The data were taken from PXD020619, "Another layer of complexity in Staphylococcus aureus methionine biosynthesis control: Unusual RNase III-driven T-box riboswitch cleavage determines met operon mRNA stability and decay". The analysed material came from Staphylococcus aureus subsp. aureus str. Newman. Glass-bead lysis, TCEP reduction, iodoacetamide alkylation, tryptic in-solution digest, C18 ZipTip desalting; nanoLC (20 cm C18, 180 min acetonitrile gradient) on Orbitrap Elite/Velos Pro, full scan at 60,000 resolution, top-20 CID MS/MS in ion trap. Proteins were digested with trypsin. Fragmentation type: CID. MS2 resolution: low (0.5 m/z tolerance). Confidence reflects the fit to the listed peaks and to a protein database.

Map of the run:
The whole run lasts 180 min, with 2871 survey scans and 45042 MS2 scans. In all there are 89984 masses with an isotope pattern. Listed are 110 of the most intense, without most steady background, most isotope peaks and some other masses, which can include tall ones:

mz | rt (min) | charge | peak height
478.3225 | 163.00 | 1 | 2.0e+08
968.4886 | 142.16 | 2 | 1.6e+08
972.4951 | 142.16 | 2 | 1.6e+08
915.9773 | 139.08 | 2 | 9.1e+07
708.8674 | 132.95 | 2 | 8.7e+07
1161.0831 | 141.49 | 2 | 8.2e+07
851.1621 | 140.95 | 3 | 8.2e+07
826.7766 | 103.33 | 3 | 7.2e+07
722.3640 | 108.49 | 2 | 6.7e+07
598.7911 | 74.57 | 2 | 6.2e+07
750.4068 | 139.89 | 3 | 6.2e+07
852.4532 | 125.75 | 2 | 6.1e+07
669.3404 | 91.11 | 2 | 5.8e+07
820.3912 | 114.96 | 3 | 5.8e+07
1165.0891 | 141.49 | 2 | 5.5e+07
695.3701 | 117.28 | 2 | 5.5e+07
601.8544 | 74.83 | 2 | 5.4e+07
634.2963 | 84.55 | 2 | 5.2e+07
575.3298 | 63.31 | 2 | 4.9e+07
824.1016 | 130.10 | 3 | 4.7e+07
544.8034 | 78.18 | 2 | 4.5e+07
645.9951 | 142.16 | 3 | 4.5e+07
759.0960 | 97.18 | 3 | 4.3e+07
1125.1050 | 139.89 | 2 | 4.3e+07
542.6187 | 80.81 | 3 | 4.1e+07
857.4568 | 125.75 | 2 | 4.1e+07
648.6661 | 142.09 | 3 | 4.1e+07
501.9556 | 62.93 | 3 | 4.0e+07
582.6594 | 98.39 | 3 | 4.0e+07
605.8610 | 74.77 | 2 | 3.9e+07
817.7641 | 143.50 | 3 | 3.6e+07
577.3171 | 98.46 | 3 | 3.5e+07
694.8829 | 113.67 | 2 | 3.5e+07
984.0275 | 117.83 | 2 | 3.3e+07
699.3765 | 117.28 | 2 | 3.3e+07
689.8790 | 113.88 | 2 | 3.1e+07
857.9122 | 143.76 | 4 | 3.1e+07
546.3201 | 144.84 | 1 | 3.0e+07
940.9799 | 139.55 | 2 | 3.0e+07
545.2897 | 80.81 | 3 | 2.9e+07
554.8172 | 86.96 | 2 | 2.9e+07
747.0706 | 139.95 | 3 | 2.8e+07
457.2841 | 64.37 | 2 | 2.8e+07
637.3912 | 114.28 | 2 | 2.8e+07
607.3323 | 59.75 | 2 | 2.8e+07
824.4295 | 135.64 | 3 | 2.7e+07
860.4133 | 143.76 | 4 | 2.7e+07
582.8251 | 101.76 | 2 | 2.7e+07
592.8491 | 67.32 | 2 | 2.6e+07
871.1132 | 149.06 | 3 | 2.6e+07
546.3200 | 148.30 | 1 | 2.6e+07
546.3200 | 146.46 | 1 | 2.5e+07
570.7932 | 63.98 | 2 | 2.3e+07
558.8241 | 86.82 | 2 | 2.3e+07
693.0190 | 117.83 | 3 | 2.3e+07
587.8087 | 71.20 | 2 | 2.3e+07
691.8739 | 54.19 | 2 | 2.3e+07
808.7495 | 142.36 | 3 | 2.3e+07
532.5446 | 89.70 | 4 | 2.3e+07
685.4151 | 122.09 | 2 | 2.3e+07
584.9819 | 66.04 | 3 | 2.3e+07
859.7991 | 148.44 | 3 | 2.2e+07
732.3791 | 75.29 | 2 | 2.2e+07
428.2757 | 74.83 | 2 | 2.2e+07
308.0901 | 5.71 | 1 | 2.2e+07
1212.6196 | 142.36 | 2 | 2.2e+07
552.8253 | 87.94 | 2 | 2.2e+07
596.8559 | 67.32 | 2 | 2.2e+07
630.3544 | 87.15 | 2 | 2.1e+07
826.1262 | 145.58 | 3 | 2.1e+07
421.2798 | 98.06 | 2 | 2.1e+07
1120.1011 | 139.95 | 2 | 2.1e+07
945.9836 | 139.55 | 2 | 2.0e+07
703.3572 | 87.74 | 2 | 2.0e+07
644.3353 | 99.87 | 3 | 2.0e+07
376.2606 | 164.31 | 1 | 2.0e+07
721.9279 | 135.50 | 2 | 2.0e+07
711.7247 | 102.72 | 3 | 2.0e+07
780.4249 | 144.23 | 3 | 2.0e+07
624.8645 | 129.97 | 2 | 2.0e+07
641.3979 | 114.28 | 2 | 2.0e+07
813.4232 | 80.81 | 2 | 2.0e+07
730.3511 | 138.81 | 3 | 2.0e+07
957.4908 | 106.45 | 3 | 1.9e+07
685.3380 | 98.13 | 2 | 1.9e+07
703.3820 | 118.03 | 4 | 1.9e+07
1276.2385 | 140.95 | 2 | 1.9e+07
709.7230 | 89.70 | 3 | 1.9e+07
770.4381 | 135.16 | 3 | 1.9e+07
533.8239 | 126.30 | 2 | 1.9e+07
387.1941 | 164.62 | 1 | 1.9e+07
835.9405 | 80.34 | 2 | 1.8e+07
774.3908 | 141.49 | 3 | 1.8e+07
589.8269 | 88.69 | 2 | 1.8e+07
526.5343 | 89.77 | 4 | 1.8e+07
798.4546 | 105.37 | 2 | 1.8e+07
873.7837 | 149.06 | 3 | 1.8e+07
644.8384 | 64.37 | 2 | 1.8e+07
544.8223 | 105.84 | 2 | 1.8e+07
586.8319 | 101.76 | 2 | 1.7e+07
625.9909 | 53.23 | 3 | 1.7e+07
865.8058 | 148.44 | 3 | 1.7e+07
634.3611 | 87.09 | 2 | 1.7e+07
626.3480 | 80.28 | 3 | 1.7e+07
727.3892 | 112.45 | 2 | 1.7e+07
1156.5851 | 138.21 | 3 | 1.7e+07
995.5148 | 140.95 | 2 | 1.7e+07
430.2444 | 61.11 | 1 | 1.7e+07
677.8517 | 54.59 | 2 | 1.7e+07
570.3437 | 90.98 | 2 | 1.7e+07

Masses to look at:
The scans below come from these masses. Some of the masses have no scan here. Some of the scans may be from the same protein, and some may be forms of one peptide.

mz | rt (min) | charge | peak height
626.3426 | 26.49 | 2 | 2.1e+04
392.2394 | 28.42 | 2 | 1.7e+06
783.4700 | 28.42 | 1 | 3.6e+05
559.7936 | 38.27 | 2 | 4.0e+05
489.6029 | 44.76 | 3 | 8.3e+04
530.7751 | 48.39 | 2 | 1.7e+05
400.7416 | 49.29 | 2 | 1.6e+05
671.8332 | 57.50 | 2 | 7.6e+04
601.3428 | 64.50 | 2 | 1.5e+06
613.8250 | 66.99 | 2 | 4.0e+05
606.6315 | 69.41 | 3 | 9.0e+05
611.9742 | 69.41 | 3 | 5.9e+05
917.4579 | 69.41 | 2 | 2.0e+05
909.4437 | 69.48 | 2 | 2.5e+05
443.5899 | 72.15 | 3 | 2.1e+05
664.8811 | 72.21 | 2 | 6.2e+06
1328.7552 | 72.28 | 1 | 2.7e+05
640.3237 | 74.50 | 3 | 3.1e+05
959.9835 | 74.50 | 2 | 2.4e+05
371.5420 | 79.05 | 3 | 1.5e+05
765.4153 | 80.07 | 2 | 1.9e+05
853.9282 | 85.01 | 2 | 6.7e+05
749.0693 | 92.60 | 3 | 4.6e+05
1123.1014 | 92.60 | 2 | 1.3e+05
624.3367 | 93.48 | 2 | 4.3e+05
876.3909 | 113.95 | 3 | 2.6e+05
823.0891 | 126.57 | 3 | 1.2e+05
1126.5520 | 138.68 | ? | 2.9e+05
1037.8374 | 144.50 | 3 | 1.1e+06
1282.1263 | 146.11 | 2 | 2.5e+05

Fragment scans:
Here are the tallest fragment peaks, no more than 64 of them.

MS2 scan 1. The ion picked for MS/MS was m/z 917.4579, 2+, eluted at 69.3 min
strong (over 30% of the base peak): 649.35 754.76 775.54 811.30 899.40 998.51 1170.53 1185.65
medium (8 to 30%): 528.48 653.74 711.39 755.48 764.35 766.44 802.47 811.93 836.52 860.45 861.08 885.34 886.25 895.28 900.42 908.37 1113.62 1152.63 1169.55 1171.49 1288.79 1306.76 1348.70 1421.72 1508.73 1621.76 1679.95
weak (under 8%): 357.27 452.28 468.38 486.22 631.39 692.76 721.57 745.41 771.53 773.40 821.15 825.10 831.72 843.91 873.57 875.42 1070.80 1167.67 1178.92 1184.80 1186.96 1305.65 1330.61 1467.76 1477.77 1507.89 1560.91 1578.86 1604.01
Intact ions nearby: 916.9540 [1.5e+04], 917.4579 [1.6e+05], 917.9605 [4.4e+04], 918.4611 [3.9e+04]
Identified fragments: 357.27 = y3; 486.22 = y4; 649.35 = y5; 764.35 = y6; 998.51 = y8; 1113.62 = y9; 1170.53 = y10; 1306.76 = y11; 653.74 = y11++; 1421.72 = y12; 711.39 = y12++; 1508.73 = y13; 754.76 = y13++; 1621.76 = y14; 811.30 = y14++; 861.08 = y15++; 528.48 = b5; 721.57 = b7; 836.52 = b8; 1070.80 = b10; 1185.65 = b11; 1348.70 = b12; 1477.77 = b13; 1578.86 = b14; 1679.95 = b15; 468.38 = y4-H2O; 631.39 = y5-H2O; 1152.63 = y10-H2O; 802.47 = y14-H2O++; 1167.67 = b11-H2O; 1330.61 = b12-H2O; 1560.91 = b14-H2O; 908.37 = precursor-H2O++; 1171.49 = y10 isotope
Best hit: IVISDK[Label:13C(6)15N(2)]GDSFDYETTK[Label:13C(6)15N(2)] (confidence 99%)
Protein: Serine-protein kinase RsbW (rsbW, A6QIR1)

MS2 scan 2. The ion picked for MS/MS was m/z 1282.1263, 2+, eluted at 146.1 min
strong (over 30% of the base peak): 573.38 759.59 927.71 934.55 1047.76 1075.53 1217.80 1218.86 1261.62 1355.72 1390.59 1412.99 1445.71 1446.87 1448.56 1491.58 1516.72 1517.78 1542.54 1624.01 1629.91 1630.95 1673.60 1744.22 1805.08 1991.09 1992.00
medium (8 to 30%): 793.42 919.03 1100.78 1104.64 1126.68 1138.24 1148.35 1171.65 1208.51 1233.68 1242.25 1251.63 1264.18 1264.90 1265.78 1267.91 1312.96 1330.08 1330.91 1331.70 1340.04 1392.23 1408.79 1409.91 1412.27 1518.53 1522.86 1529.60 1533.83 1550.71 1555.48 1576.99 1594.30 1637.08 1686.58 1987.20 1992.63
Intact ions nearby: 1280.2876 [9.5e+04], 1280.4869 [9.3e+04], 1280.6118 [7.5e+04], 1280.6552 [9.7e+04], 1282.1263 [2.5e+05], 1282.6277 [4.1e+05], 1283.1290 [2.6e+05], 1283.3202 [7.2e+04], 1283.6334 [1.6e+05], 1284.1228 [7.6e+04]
Identified fragments: 573.38 = y5; 759.59 = y6; 1217.80 = y10; 1330.91 = y11; 1445.71 = y12; 1516.72 = y13; 1629.91 = y14; 934.55 = b8; 1047.76 = b9; 1233.68 = b11; 1576.99 = b14; 1805.08 = b16; 1991.09 = b17; 1100.78 = b10-H2O; 793.42 = a7; 1630.95 = y14 isotope; 1992.00 = b17 isotope
Best hit: ITEYADQLLADLDDLDWPESLK (confidence 90%)
Protein: Leucine--tRNA ligase (leuS, A6QHU1)

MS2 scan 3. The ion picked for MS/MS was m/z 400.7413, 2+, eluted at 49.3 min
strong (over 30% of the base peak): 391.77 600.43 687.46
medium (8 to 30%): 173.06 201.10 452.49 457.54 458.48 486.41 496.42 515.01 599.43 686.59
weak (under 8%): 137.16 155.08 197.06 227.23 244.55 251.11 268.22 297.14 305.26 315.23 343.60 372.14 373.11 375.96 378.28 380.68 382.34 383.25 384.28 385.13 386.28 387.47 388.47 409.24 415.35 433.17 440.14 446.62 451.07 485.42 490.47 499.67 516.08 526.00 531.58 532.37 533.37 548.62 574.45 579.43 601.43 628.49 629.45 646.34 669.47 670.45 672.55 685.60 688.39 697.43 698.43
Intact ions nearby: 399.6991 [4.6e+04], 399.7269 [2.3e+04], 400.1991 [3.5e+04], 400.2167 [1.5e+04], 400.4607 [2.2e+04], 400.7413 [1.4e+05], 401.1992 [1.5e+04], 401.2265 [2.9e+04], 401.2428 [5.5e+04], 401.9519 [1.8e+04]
Identified fragments: 268.22 = y2; 415.35 = y3; 486.41 = y4; 600.43 = y5; 687.46 = y6; 201.10 = b2; 315.23 = b3; 386.28 = b4; 533.37 = b5; 646.34 = b6; 669.47 = y6-H2O; 629.45 = b6-NH3; 173.06 = a2; 391.77 = precursor-H2O++; 601.43 = y5 isotope; 688.39 = y6 isotope
Best hit: ISNAFLK[Label:13C(6)15N(2)] (confidence 99%)
Protein: Uncharacterized protein (NWMN_0948, A0A0H3KFN5)

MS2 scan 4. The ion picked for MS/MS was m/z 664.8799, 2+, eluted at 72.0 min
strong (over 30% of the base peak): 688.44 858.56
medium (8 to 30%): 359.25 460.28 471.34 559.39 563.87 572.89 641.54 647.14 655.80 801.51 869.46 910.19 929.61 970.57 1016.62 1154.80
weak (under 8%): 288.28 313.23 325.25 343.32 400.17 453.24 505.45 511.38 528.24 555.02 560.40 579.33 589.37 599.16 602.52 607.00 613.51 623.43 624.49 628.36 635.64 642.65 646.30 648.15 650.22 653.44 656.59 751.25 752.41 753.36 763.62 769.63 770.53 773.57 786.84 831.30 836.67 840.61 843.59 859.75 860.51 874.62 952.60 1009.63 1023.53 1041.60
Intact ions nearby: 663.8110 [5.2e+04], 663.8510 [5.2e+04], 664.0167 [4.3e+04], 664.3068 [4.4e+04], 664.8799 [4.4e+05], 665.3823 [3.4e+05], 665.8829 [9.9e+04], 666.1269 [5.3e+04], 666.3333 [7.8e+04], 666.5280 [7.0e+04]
Identified fragments: 288.28 = y2; 359.25 = y3; 460.28 = y4; 559.39 = y5; 688.44 = y6; 801.51 = y7; 858.56 = y8; 929.61 = y9; 1016.62 = y10; 572.89 = y11++; 313.23 = b3; 400.17 = b4; 471.34 = b5; 528.24 = b6; 641.54 = b7; 770.53 = b8; 869.46 = b9; 970.57 = b10; 1041.60 = b11; 1154.80 = b12; 840.61 = y8-H2O; 563.87 = y11-H2O++; 453.24 = b5-H2O; 511.38 = b6-NH3; 623.43 = b7-H2O; 752.41 = b8-H2O; 952.60 = b10-H2O; 1023.53 = b11-H2O; 655.80 = precursor-H2O++; 560.40 = y5 isotope; 642.65 = b7 isotope; 859.75 = y8 isotope
Best hit: ALQSAGLEVTAIR (confidence 99%)
Protein: Small ribosomal subunit protein uS11 (rpsK, A6QJ67)

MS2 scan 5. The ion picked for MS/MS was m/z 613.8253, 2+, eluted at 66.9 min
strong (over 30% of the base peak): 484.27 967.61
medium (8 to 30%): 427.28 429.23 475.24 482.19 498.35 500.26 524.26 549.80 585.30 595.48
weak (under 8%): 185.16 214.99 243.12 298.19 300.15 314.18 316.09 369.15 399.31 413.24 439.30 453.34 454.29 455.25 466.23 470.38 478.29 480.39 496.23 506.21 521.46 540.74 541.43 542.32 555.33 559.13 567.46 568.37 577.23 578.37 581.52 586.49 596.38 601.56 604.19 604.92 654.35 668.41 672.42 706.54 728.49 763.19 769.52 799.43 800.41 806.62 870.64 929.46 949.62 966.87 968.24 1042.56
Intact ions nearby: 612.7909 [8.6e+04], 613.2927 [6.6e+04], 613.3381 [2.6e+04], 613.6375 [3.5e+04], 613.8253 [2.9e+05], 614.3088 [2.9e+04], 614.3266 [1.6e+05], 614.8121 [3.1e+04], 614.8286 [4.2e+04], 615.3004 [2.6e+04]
Identified fragments: 185.16 = y1; 298.19 = y2; 427.28 = y3; 555.33 = y4; 668.41 = y5; 769.52 = y6; 870.64 = y7; 967.61 = y8; 484.27 = y8++; 549.80 = y9++; 585.30 = y10++; 672.42 = b7; 800.41 = b8; 929.46 = b9; 1042.56 = b10; 475.24 = y8-H2O++; 654.35 = b7-H2O; 604.92 = precursor-H2O++
Best hit: GAMPTTIQELR[Label:13C(6)15N(4)] (confidence 99%)
Protein: Uncharacterized protein (NWMN_0948, A0A0H3KFN5)

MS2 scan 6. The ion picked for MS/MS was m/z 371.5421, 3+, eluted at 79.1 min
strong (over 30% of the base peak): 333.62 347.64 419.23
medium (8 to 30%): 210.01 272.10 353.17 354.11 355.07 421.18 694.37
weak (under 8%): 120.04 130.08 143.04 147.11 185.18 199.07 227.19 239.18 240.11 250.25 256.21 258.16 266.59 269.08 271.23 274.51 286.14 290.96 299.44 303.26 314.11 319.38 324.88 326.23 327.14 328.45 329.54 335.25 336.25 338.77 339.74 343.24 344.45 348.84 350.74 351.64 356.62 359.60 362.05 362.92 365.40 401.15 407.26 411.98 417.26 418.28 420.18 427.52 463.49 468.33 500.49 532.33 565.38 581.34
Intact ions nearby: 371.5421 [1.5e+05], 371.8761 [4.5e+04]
Identified fragments: 272.10 = y2; 419.23 = y3; 210.01 = y3++; 532.33 = y4; 266.59 = y4++; 417.26 = y6++; 581.34 = b4; 694.37 = b5; 347.64 = b5++; 421.18 = b6++; 120.04 = immonium F; 420.18 = y3 isotope
Best hit: LR[Label:13C(6)15N(4)]DWLFSR[Label:13C(6)15N(4)] (confidence 99%)
Protein: Leucine--tRNA ligase (leuS, A6QHU1)

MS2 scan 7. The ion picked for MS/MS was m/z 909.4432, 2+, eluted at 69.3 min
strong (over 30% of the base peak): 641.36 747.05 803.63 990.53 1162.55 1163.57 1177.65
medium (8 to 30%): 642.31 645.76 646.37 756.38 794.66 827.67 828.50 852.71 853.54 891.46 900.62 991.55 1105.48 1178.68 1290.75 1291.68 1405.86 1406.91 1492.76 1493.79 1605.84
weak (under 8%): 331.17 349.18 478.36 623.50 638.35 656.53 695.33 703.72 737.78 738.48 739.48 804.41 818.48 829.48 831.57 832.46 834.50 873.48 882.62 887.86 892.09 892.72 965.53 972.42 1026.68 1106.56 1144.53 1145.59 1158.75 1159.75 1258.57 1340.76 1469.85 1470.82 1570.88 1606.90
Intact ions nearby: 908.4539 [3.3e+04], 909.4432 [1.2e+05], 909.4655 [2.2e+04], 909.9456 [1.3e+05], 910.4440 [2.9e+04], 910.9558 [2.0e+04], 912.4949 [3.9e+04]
Compared with scan 1, this peptide measures about 16.03 Da lighter. Shifted by that mass, divided by the ion's charge: that scan's y11 to 1290.75, y11++ to 645.76, y12 to 1405.86, y13 to 1492.76, y13++ to 747.05.
Identified fragments: 349.18 = y3; 478.36 = y4; 641.36 = y5; 756.38 = y6; 990.53 = y8; 1105.48 = y9; 1162.55 = y10; 1290.75 = y11; 645.76 = y11++; 1405.86 = y12; 1492.76 = y13; 747.05 = y13++; 1605.84 = y14; 803.63 = y14++; 656.53 = b6; 828.50 = b8; 1177.65 = b11; 1340.76 = b12; 1469.85 = b13; 1570.88 = b14; 331.17 = y3-H2O; 623.50 = y5-H2O; 972.42 = y8-H2O; 1144.53 = y10-H2O; 1145.59 = y10-NH3; 794.66 = y14-H2O++; 638.35 = b6-H2O; 1159.75 = b11-H2O; 900.62 = precursor-H2O++; 642.31 = y5 isotope; 829.48 = b8 isotope; 991.55 = y8 isotope; 1106.56 = y9 isotope; 1163.57 = y10 isotope; 1178.68 = b11 isotope; 1291.68 = y11 isotope; 1406.91 = y12 isotope; 1470.82 = b13 isotope; 1493.79 = y13 isotope; 1606.90 = y14 isotope
Best hit: IVISDKGDSFDYETTK (confidence 99%)
Protein: Serine-protein kinase RsbW (rsbW, A6QIR1)

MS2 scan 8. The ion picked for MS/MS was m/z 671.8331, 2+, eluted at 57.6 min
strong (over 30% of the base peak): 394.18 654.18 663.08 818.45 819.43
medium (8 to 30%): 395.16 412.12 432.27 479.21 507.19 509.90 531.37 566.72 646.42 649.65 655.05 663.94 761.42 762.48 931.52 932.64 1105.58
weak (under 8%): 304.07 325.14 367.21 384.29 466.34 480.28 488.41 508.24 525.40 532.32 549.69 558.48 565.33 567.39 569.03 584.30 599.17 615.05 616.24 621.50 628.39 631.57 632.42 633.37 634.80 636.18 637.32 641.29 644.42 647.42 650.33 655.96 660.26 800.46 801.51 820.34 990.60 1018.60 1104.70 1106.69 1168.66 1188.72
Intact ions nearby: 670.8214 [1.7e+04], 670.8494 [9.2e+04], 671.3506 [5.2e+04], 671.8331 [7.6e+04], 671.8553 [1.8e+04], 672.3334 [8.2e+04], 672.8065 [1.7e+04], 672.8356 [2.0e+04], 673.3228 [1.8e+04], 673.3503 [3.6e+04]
Identified fragments: 304.07 = y2; 432.27 = y3; 531.37 = y4; 646.42 = y5; 761.42 = y6; 818.45 = y7; 931.52 = y8; 466.34 = y8++; 1018.60 = y9; 509.90 = y9++; 566.72 = y10++; 325.14 = b3; 412.12 = b4; 525.40 = b5; 1168.66 = b11; 628.39 = y5-H2O; 800.46 = y7-H2O; 394.18 = b4-H2O; 507.19 = b5-H2O; 565.33 = b6-NH3; 384.29 = a4; 663.08 = precursor-H2O++; 532.32 = y4 isotope; 647.42 = y5 isotope; 801.51 = y7-H2O isotope; 819.43 = y7 isotope; 932.64 = y8 isotope
Best hit: [Gln->pyro-Glu]-QVNSLGDDVKER (confidence 99%)
Protein: Uncharacterized protein (NWMN_0948, A0A0H3KFN5)

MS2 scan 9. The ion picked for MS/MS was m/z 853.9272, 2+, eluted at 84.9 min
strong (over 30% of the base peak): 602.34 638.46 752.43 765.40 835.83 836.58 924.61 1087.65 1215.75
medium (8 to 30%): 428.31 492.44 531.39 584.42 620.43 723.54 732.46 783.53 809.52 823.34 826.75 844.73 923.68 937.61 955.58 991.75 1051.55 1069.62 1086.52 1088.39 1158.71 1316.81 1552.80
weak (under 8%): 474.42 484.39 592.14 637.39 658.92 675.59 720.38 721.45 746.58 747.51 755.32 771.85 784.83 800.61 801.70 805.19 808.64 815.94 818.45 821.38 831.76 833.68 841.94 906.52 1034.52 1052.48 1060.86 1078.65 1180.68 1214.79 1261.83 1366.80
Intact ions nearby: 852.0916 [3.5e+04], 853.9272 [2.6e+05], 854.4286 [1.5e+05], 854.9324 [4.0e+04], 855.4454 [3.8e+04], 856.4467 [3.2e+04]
Identified fragments: 428.31 = y4; 638.46 = y6; 752.43 = y7; 924.61 = y9; 1087.65 = y10; 1158.71 = y11; 1215.75 = y12; 1316.81 = y13; 658.92 = y13++; 732.46 = y14++; 492.44 = b5; 620.43 = b7; 783.53 = b8; 955.58 = b10; 1069.62 = b11; 1366.80 = b14; 1552.80 = b16; 906.52 = y9-H2O; 723.54 = y14-H2O++; 474.42 = b5-H2O; 531.39 = b6-H2O; 602.34 = b7-H2O; 765.40 = b8-H2O; 937.61 = b10-H2O; 1051.55 = b11-H2O; 1261.83 = b13-H2O; 836.58 = y8-NH3 or b9-H2O; 1052.48 = b11-H2O isotope
Best hit: SGVFTGAYATNPLSGEK[Label:13C(6)15N(2)] (confidence 99%)
Protein: Leucine--tRNA ligase (leuS, A6QHU1)

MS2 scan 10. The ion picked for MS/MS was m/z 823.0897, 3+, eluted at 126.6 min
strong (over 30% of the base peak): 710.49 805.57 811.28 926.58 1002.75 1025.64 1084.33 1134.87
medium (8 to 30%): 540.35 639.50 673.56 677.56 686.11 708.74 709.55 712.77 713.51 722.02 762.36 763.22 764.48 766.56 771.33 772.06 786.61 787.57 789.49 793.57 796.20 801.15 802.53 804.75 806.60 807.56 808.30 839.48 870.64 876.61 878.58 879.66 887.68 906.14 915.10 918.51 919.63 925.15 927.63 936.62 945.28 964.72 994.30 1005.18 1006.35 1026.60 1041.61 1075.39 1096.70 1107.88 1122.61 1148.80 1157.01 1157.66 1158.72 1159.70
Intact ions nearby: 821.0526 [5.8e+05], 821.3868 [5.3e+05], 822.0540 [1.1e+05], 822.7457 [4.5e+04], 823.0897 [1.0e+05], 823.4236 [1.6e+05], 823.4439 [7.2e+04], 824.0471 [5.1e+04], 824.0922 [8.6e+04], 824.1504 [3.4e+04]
Identified fragments: 540.35 = y5; 639.50 = y6; 710.49 = y7; 839.48 = y8; 926.58 = y9; 1025.64 = y10; 1096.70 = y11; 673.56 = y13++; 766.56 = y15++; 887.68 = y17++; 945.28 = y18++; 1002.75 = y19++; 1084.33 = y20++; 1134.87 = y21++; 1122.61 = b11; 722.02 = b14++; 879.66 = b17++; 915.10 = b18++; 964.72 = b19++; 1107.88 = b22++; 927.63 = y9 isotope; 1026.60 = y10 isotope
Best hit: AGATYDDIEDAK[Label:13C(6)15N(2)]IAVSEAVTNAVK[Label:13C(6)15N(2)] (confidence 99%)
Protein: Serine-protein kinase RsbW (rsbW, A6QIR1)

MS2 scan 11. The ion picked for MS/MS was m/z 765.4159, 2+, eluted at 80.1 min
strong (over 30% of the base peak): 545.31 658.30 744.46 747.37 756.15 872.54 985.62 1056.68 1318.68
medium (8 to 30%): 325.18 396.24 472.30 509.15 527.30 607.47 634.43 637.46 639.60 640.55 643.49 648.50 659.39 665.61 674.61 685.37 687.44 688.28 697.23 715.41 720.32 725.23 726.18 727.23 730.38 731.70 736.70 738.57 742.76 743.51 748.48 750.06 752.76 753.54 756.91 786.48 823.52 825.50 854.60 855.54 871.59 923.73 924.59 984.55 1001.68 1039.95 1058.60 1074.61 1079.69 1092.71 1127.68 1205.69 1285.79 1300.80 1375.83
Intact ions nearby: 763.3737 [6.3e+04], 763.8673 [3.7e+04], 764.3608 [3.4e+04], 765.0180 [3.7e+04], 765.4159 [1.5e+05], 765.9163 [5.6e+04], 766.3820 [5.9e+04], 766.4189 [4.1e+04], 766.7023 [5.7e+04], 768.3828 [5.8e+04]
Identified fragments: 325.18 = y3; 472.30 = y4; 687.44 = y6; 744.46 = y7; 872.54 = y8; 985.62 = y9; 1056.68 = y10; 1127.68 = y11; 1285.79 = y13; 643.49 = y13++; 545.31 = b6; 658.30 = b7; 786.48 = b8; 1058.60 = b11; 1205.69 = b12; 1318.68 = b13; 1375.83 = b14; 527.30 = b6-H2O; 825.50 = b9-H2O; 1300.80 = b13-H2O; 756.15 = precursor-H2O++; 659.39 = b7 isotope; 688.28 = y6 isotope
Best hit: IMSAAAIQGSQFIGK[Label:13C(6)15N(2)] (confidence 99%)
Protein: Uncharacterized protein (NWMN_0948, A0A0H3KFN5)

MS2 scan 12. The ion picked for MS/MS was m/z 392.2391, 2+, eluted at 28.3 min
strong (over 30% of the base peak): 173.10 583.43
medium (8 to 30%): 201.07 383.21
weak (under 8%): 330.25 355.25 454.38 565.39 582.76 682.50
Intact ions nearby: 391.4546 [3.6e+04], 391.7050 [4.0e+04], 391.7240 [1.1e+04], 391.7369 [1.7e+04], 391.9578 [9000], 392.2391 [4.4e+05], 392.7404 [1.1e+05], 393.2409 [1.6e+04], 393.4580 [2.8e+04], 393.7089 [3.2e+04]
Identified fragments: 355.25 = y3; 454.38 = y4; 583.43 = y5; 682.50 = y6; 201.07 = b2; 330.25 = b3; 565.39 = y5-H2O; 173.10 = a2; 383.21 = precursor-H2O++
Best hit: TVEVTVK[Label:13C(6)15N(2)] (confidence 99%)
Protein: Small ribosomal subunit protein uS11 (rpsK, A6QJ67)

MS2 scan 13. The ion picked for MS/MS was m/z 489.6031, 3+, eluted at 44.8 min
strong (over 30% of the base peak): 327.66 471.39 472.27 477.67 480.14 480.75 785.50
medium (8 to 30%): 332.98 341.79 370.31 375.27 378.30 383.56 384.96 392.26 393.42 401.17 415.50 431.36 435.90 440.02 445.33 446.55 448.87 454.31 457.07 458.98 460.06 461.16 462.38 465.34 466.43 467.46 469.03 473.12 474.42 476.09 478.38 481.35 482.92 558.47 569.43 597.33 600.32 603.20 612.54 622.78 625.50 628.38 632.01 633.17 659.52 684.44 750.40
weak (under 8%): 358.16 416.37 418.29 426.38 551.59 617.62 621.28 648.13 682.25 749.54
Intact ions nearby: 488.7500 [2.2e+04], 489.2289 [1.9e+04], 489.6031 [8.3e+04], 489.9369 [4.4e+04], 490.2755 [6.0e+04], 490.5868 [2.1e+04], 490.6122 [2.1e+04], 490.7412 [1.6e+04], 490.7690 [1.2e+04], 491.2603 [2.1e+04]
Identified fragments: 370.31 = y3; 597.33 = y5; 684.44 = y6; 785.50 = y7; 632.01 = y11++; 569.43 = b5; 682.25 = b6; 341.79 = b6++; 392.26 = b7++; 435.90 = b8++
Best hit: GFK[Label:13C(6)15N(2)]NNLTSNLTNK[Label:13C(6)15N(2)] (confidence 99%)
Protein: Uncharacterized protein (NWMN_0948, A0A0H3KFN5)

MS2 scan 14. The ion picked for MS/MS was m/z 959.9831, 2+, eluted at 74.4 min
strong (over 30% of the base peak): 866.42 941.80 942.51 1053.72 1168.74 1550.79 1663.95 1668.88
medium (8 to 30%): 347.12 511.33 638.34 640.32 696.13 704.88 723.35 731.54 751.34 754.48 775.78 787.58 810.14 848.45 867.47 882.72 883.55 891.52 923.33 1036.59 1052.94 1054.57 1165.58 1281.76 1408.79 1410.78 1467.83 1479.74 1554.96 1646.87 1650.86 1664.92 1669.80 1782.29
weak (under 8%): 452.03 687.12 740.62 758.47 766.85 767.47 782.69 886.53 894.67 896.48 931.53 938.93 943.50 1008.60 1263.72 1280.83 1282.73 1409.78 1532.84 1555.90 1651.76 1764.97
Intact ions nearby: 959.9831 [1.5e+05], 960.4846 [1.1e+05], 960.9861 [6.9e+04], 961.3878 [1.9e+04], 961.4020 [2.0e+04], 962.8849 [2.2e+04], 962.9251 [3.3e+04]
Identified fragments: 511.33 = y5; 754.48 = y7; 883.55 = y8; 1053.72 = y10; 1168.74 = y11; 1281.76 = y12; 1410.78 = y13; 1467.83 = y14; 1554.96 = y15; 1668.88 = y16; 891.52 = y17++; 638.34 = b6; 751.34 = b7; 866.42 = b8; 1036.59 = b10; 1165.58 = b11; 1408.79 = b13; 704.88 = b13++; 1479.74 = b14; 740.62 = b14++; 1550.79 = b15; 1663.95 = b16; 1263.72 = y12-H2O; 1650.86 = y16-H2O; 347.12 = b3-H2O; 848.45 = b8-H2O; 1532.84 = b15-H2O; 1646.87 = b16-NH3; 1008.60 = a10; 640.32 = y6 or b12++; 867.47 = b8 isotope; 1054.57 = y10 isotope; 1282.73 = y12 isotope; 1409.78 = b13 isotope; 1555.90 = y15 isotope; 1664.92 = b16 isotope; 1669.80 = y16 isotope
Best hit: HINSGELDGLENEAAITK[Label:13C(6)15N(2)] (confidence 99%)
Protein: Leucine--tRNA ligase (leuS, A6QHU1)

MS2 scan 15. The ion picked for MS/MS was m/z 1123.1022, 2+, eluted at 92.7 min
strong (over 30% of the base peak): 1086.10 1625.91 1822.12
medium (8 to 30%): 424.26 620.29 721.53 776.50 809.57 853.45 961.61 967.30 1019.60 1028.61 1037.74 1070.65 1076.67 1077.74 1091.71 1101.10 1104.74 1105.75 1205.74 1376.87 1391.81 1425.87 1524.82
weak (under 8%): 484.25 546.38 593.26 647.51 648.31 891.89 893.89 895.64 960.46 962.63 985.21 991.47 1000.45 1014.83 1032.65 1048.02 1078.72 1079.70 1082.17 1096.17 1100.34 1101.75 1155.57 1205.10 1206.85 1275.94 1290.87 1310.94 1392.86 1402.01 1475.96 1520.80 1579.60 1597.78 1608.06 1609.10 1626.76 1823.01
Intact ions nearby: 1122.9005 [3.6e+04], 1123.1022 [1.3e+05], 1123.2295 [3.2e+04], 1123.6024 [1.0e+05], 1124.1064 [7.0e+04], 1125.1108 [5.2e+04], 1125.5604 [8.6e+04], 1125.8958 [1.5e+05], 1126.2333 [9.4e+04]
Compared with scan 4, the neutral mass is about 916.44 Da heavier. Moved by the same mass: that scan's y3 to 1275.94 (y12 here), y4 to 1376.87 (y13 here), y5 to 1475.96 (y14 here).
Identified fragments: 424.26 = y4; 620.29 = y6; 721.53 = y7; 1091.71 = y10; 1275.94 = y12; 1376.87 = y13; 1475.96 = y14; 967.30 = y19++; 1310.94 = b13; 1425.87 = b14; 1524.82 = b15; 1625.91 = b16; 1822.12 = b18; 1028.61 = b20++; 1608.06 = b16-H2O; 1609.10 = b16-NH3; 1626.76 = b16 isotope; 1823.01 = b18 isotope
Best hit: ALQSAGLEVTAIRDVTPVPHNG (confidence 99%)
Protein: Small ribosomal subunit protein uS11 (rpsK, A6QJ67)

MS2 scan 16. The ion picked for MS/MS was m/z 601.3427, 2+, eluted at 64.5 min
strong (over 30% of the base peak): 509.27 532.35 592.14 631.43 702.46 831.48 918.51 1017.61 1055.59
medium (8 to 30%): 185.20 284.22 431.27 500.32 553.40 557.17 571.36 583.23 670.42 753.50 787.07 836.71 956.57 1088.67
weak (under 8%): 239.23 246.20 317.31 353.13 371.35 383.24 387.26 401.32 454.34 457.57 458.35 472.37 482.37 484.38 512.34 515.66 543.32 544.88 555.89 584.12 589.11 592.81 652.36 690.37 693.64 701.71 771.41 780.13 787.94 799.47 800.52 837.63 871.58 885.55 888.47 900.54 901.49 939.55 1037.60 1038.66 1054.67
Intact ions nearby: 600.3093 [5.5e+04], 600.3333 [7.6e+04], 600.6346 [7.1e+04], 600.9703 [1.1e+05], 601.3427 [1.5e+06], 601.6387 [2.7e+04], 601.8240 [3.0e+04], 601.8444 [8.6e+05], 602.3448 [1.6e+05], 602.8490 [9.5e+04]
Identified fragments: 246.20 = y2; 317.31 = y3; 431.27 = y4; 532.35 = y5; 631.43 = y6; 702.46 = y7; 831.48 = y8; 918.51 = y9; 1017.61 = y10; 509.27 = y10++; 1088.67 = y11; 544.88 = y11++; 185.20 = b2; 284.22 = b3; 371.35 = b4; 500.32 = b5; 571.36 = b6; 670.42 = b7; 771.41 = b8; 885.55 = b9; 956.57 = b10; 1055.59 = b11; 900.54 = y9-H2O; 482.37 = b5-H2O; 553.40 = b6-H2O; 652.36 = b7-H2O; 753.50 = b8-H2O; 939.55 = b10-NH3; 1037.60 = b11-H2O; 1038.66 = b11-NH3; 472.37 = a5; 543.32 = a6; 592.14 = precursor-H2O++
Best hit: IAVSEAVTNAVK (confidence 99%)
Protein: Serine-protein kinase RsbW (rsbW, A6QIR1)

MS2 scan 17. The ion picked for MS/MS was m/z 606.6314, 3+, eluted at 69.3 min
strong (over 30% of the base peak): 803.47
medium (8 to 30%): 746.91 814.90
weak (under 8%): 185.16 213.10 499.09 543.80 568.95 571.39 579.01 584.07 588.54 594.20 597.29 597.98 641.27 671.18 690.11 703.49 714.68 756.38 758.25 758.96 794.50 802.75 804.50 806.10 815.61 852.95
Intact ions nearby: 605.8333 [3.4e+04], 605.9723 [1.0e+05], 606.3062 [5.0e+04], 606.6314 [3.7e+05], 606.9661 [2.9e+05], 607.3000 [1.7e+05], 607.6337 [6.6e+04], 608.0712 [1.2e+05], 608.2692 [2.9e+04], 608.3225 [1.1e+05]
Same neutral mass as scan 7, in a different charge state and at about the same time. The peaks in common include scan 7's y6, y13++ and y14++.
Identified fragments: 756.38 = y6; 703.49 = y12++; 746.91 = y13++; 803.47 = y14++; 852.95 = y15++; 213.10 = b2; 794.50 = y14-H2O++; 185.16 = a2
Best hit: IVISDKGDSFDYETTK (confidence 90%)
Protein: Serine-protein kinase RsbW (rsbW, A6QIR1)

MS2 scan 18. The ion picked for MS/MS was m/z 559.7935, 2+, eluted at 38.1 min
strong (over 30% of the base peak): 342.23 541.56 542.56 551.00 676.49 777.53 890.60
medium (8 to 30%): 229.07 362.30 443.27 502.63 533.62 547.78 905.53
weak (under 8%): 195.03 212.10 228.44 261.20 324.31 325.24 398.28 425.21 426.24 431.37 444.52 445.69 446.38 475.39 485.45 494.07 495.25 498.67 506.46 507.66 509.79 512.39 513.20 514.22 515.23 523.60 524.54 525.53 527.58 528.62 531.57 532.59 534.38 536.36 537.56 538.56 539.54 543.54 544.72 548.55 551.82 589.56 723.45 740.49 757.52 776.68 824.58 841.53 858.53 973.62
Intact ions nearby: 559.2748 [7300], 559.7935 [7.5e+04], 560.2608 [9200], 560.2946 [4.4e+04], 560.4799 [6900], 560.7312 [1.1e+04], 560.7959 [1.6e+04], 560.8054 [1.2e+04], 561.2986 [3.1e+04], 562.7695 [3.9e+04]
Identified fragments: 261.20 = y2; 362.30 = y3; 475.39 = y4; 676.49 = y6; 777.53 = y7; 890.60 = y8; 502.63 = y9++; 229.07 = b2; 342.23 = b3; 443.27 = b4; 757.52 = b7; 858.53 = b8; 212.10 = b2-NH3; 324.31 = b3-H2O; 325.24 = b3-NH3; 425.21 = b4-H2O; 426.24 = b4-NH3; 512.39 = b5-H2O; 740.49 = b7-NH3; 841.53 = b8-NH3; 551.00 = precursor-H2O++
Best hit: NNLTSNLTNK (confidence 99%)
Protein: Uncharacterized protein (NWMN_0948, A0A0H3KFN5)

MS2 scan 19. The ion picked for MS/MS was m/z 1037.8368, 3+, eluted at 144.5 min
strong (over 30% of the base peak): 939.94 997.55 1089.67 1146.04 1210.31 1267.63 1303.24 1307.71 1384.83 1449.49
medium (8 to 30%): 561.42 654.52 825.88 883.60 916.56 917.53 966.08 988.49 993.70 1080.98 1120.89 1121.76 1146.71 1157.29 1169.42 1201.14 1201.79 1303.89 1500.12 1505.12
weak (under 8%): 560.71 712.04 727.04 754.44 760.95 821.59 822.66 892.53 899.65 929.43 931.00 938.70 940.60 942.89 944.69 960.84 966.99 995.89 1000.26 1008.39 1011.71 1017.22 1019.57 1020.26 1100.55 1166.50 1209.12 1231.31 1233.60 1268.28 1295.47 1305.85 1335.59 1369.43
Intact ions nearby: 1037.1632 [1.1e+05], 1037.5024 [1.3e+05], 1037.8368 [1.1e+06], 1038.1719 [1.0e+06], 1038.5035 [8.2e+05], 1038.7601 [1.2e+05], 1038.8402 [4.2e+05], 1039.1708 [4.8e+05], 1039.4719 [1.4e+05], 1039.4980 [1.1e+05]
Against scan 2, this peptide measures about 548.25 Da heavier. Recurring here: scan 2's b11. Shifted by that mass: scan 2's y5 to 1121.76 (y9 here), y6 to 1307.71 (y10 here).
Identified fragments: 1121.76 = y9; 561.42 = y9++; 1307.71 = y10; 654.52 = y10++; 712.04 = y11++; 825.88 = y13++; 883.60 = y14++; 939.94 = y15++; 997.55 = y16++; 1089.67 = y18++; 1146.04 = y19++; 1210.31 = y20++; 1267.63 = y21++; 1303.24 = y22++; 1384.83 = y23++; 1449.49 = y24++; 1500.12 = y25++; 1233.60 = b11; 995.89 = b17++; 1209.12 = b21++; 988.49 = y16-H2O++; 1201.14 = y20-H2O++; 916.56 = b8-H2O; 1019.57 = a9; 1080.98 = y18-NH3++ or y18-H2O++; 917.53 = b8-H2O isotope
Best hit: ITEYADQLLADLDDLDWPESLK[Label:13C(6)15N(2)]DMQR[Label:13C(6)15N(4)] (confidence 99%)
Protein: Leucine--tRNA ligase (leuS, A6QHU1)

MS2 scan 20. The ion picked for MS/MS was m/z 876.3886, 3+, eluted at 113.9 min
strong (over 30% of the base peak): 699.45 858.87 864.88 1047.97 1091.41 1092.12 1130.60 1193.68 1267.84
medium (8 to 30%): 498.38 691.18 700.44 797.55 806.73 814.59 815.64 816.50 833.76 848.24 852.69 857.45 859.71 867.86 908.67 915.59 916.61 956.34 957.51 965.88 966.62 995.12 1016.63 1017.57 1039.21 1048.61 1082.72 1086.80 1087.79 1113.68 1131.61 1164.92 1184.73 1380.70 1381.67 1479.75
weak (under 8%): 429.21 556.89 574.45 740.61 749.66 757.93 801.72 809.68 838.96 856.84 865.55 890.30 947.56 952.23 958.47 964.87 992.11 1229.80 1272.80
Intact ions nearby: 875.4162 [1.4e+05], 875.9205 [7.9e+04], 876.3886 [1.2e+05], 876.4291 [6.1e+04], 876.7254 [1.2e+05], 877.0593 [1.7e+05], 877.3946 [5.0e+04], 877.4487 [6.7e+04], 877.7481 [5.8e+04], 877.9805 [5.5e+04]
Identified fragments: 699.45 = y5; 814.59 = y6; 915.59 = y7; 1016.63 = y8; 1130.60 = y9; 1229.80 = y10; 757.93 = y12++; 815.64 = y13++; 908.67 = y14++; 965.88 = y15++; 1091.41 = y17++; 1164.92 = y18++; 833.76 = y20+++; 1113.68 = b9; 1380.70 = b11-H2O; 1381.67 = b11-NH3; 691.18 = b11-H2O++; 1479.75 = b12-H2O; 740.61 = b12-H2O++; 848.24 = b14-H2O++; 797.55 = b13-H2O++ or y6-NH3; 806.73 = b13++ or y13-H2O++; 700.44 = y5 isotope; 916.61 = y7 isotope; 1017.57 = y8 isotope; 1131.61 = y9 isotope
Best hit: ELGFSYDWDREVNTTDPEYYK (confidence 99%)
Protein: Leucine--tRNA ligase (leuS, A6QHU1)

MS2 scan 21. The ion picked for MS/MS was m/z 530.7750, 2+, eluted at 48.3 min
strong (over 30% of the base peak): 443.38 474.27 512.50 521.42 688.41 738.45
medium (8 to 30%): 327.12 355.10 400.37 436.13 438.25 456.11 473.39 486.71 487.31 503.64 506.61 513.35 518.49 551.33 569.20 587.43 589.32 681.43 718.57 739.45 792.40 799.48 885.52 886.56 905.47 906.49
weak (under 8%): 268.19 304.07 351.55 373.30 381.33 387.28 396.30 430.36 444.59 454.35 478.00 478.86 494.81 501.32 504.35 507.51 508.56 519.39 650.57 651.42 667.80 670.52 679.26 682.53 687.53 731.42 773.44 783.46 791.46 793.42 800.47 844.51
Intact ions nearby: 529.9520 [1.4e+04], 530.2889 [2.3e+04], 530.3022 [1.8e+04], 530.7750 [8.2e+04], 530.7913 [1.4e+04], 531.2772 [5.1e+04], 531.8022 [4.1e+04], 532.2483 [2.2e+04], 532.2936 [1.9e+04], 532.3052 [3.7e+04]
Identified fragments: 387.28 = y3; 587.43 = y5; 688.41 = y6; 844.51 = y8; 373.30 = b4; 474.27 = y4 or b5; 521.42 = precursor-H2O++
Best hit: ESGVTISMTK[Label:13C(6)15N(2)] (confidence 99%)
Protein: Serine-protein kinase RsbW (rsbW, A6QIR1)

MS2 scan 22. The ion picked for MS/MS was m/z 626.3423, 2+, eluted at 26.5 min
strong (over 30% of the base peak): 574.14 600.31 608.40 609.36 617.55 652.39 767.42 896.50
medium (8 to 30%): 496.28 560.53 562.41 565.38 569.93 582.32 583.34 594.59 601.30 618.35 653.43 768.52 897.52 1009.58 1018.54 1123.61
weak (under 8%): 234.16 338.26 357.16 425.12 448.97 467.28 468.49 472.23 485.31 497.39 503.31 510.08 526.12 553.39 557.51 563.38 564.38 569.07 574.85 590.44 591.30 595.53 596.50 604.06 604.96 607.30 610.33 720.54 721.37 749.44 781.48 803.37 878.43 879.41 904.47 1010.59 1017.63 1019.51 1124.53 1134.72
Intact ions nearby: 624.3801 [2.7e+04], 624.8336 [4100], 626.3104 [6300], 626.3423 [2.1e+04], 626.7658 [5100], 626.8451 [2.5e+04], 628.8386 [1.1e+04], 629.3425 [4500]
Identified fragments: 496.28 = y4; 652.39 = y6; 767.42 = y7; 896.50 = y8; 1009.58 = y9; 1123.61 = y10; 562.41 = y10++; 485.31 = b4; 600.31 = b5; 749.44 = y7-H2O; 878.43 = y8-H2O; 338.26 = b3-H2O; 467.28 = b4-H2O; 582.32 = b5-H2O; 617.55 = precursor-H2O++; 601.30 = b5 isotope; 653.43 = y6 isotope; 768.52 = y7 isotope; 897.52 = y8 isotope; 1010.59 = y9 isotope; 1124.53 = y10 isotope
Best hit: KNIEN[Deamidated]GVAHIR (confidence 99%)
Protein: Small ribosomal subunit protein uS11 (rpsK, A6QJ67)

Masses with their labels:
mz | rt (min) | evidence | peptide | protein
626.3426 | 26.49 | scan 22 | KNIEN[Deamidated]GVAHIR | rpsK
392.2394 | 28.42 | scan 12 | TVEVTVK[Label:13C(6)15N(2)] | rpsK
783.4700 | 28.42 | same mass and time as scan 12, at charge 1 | TVEVTVK[Label:13C(6)15N(2)] | rpsK
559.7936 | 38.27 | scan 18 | NNLTSNLTNK | Uncharacterized protein (A0A0H3KFN5)
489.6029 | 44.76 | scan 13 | GFK[Label:13C(6)15N(2)]NNLTSNLTNK[Label:13C(6)15N(2)] | Uncharacterized protein (A0A0H3KFN5)
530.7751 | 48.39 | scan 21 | ESGVTISMTK[Label:13C(6)15N(2)] | rsbW
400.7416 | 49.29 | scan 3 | ISNAFLK[Label:13C(6)15N(2)] | Uncharacterized protein (A0A0H3KFN5)
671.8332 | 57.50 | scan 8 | [Gln->pyro-Glu]-QVNSLGDDVKER | Uncharacterized protein (A0A0H3KFN5)
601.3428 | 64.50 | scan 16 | IAVSEAVTNAVK | rsbW
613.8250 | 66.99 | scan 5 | GAMPTTIQELR[Label:13C(6)15N(4)] | Uncharacterized protein (A0A0H3KFN5)
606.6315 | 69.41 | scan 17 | IVISDKGDSFDYETTK | rsbW
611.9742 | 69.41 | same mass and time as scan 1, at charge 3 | IVISDK[Label:13C(6)15N(2)]GDSFDYETTK[Label:13C(6)15N(2)] | rsbW
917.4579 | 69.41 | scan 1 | IVISDK[Label:13C(6)15N(2)]GDSFDYETTK[Label:13C(6)15N(2)] | rsbW
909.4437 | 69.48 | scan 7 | IVISDKGDSFDYETTK | rsbW
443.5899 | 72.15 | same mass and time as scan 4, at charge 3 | ALQSAGLEVTAIR | rpsK
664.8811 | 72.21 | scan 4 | ALQSAGLEVTAIR | rpsK
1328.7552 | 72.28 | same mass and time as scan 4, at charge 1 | ALQSAGLEVTAIR | rpsK
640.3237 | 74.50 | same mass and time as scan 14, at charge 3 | HINSGELDGLENEAAITK[Label:13C(6)15N(2)] | leuS
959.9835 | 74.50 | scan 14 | HINSGELDGLENEAAITK[Label:13C(6)15N(2)] | leuS
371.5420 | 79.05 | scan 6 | LR[Label:13C(6)15N(4)]DWLFSR[Label:13C(6)15N(4)] | leuS
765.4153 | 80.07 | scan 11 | IMSAAAIQGSQFIGK[Label:13C(6)15N(2)] | Uncharacterized protein (A0A0H3KFN5)
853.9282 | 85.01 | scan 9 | SGVFTGAYATNPLSGEK[Label:13C(6)15N(2)] | leuS
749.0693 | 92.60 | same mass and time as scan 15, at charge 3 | ALQSAGLEVTAIRDVTPVPHNG | rpsK
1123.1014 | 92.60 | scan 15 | ALQSAGLEVTAIRDVTPVPHNG | rpsK
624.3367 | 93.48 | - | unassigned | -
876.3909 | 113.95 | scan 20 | ELGFSYDWDREVNTTDPEYYK | leuS
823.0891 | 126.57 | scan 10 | AGATYDDIEDAK[Label:13C(6)15N(2)]IAVSEAVTNAVK[Label:13C(6)15N(2)] | rsbW
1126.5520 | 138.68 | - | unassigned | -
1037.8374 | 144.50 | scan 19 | ITEYADQLLADLDDLDWPESLK[Label:13C(6)15N(2)]DMQR[Label:13C(6)15N(4)] | leuS
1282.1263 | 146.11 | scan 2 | ITEYADQLLADLDDLDWPESLK | leuS

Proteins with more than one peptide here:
- Scans 1, 7, 10, 16, 17 and 21: 4 peptides of Serine-protein kinase RsbW (rsbW, A6QIR1). These scans cover residues 33-56, 81-96 and 133-142 of its 159 residues.
- Scans 2, 6, 9, 14, 19 and 20: 6 peptides of Leucine--tRNA ligase (leuS, A6QHU1). These scans cover residues 114-134, 195-220, 302-318, 377-394 and 413-420 of its 805 residues.
- Scans 3, 5, 8, 11, 13 and 18: 6 peptides of Uncharacterized protein (NWMN_0948, A0A0H3KFN5). These scans cover residues 2-14, 29-39, 93-119 and 121-127 of its 180 residues.
- Scans 4, 12, 15 and 22: 4 peptides of Small ribosomal subunit protein uS11 (rpsK, A6QJ67). These scans cover residues 14-24, 81-87 and 99-120 of its 129 residues.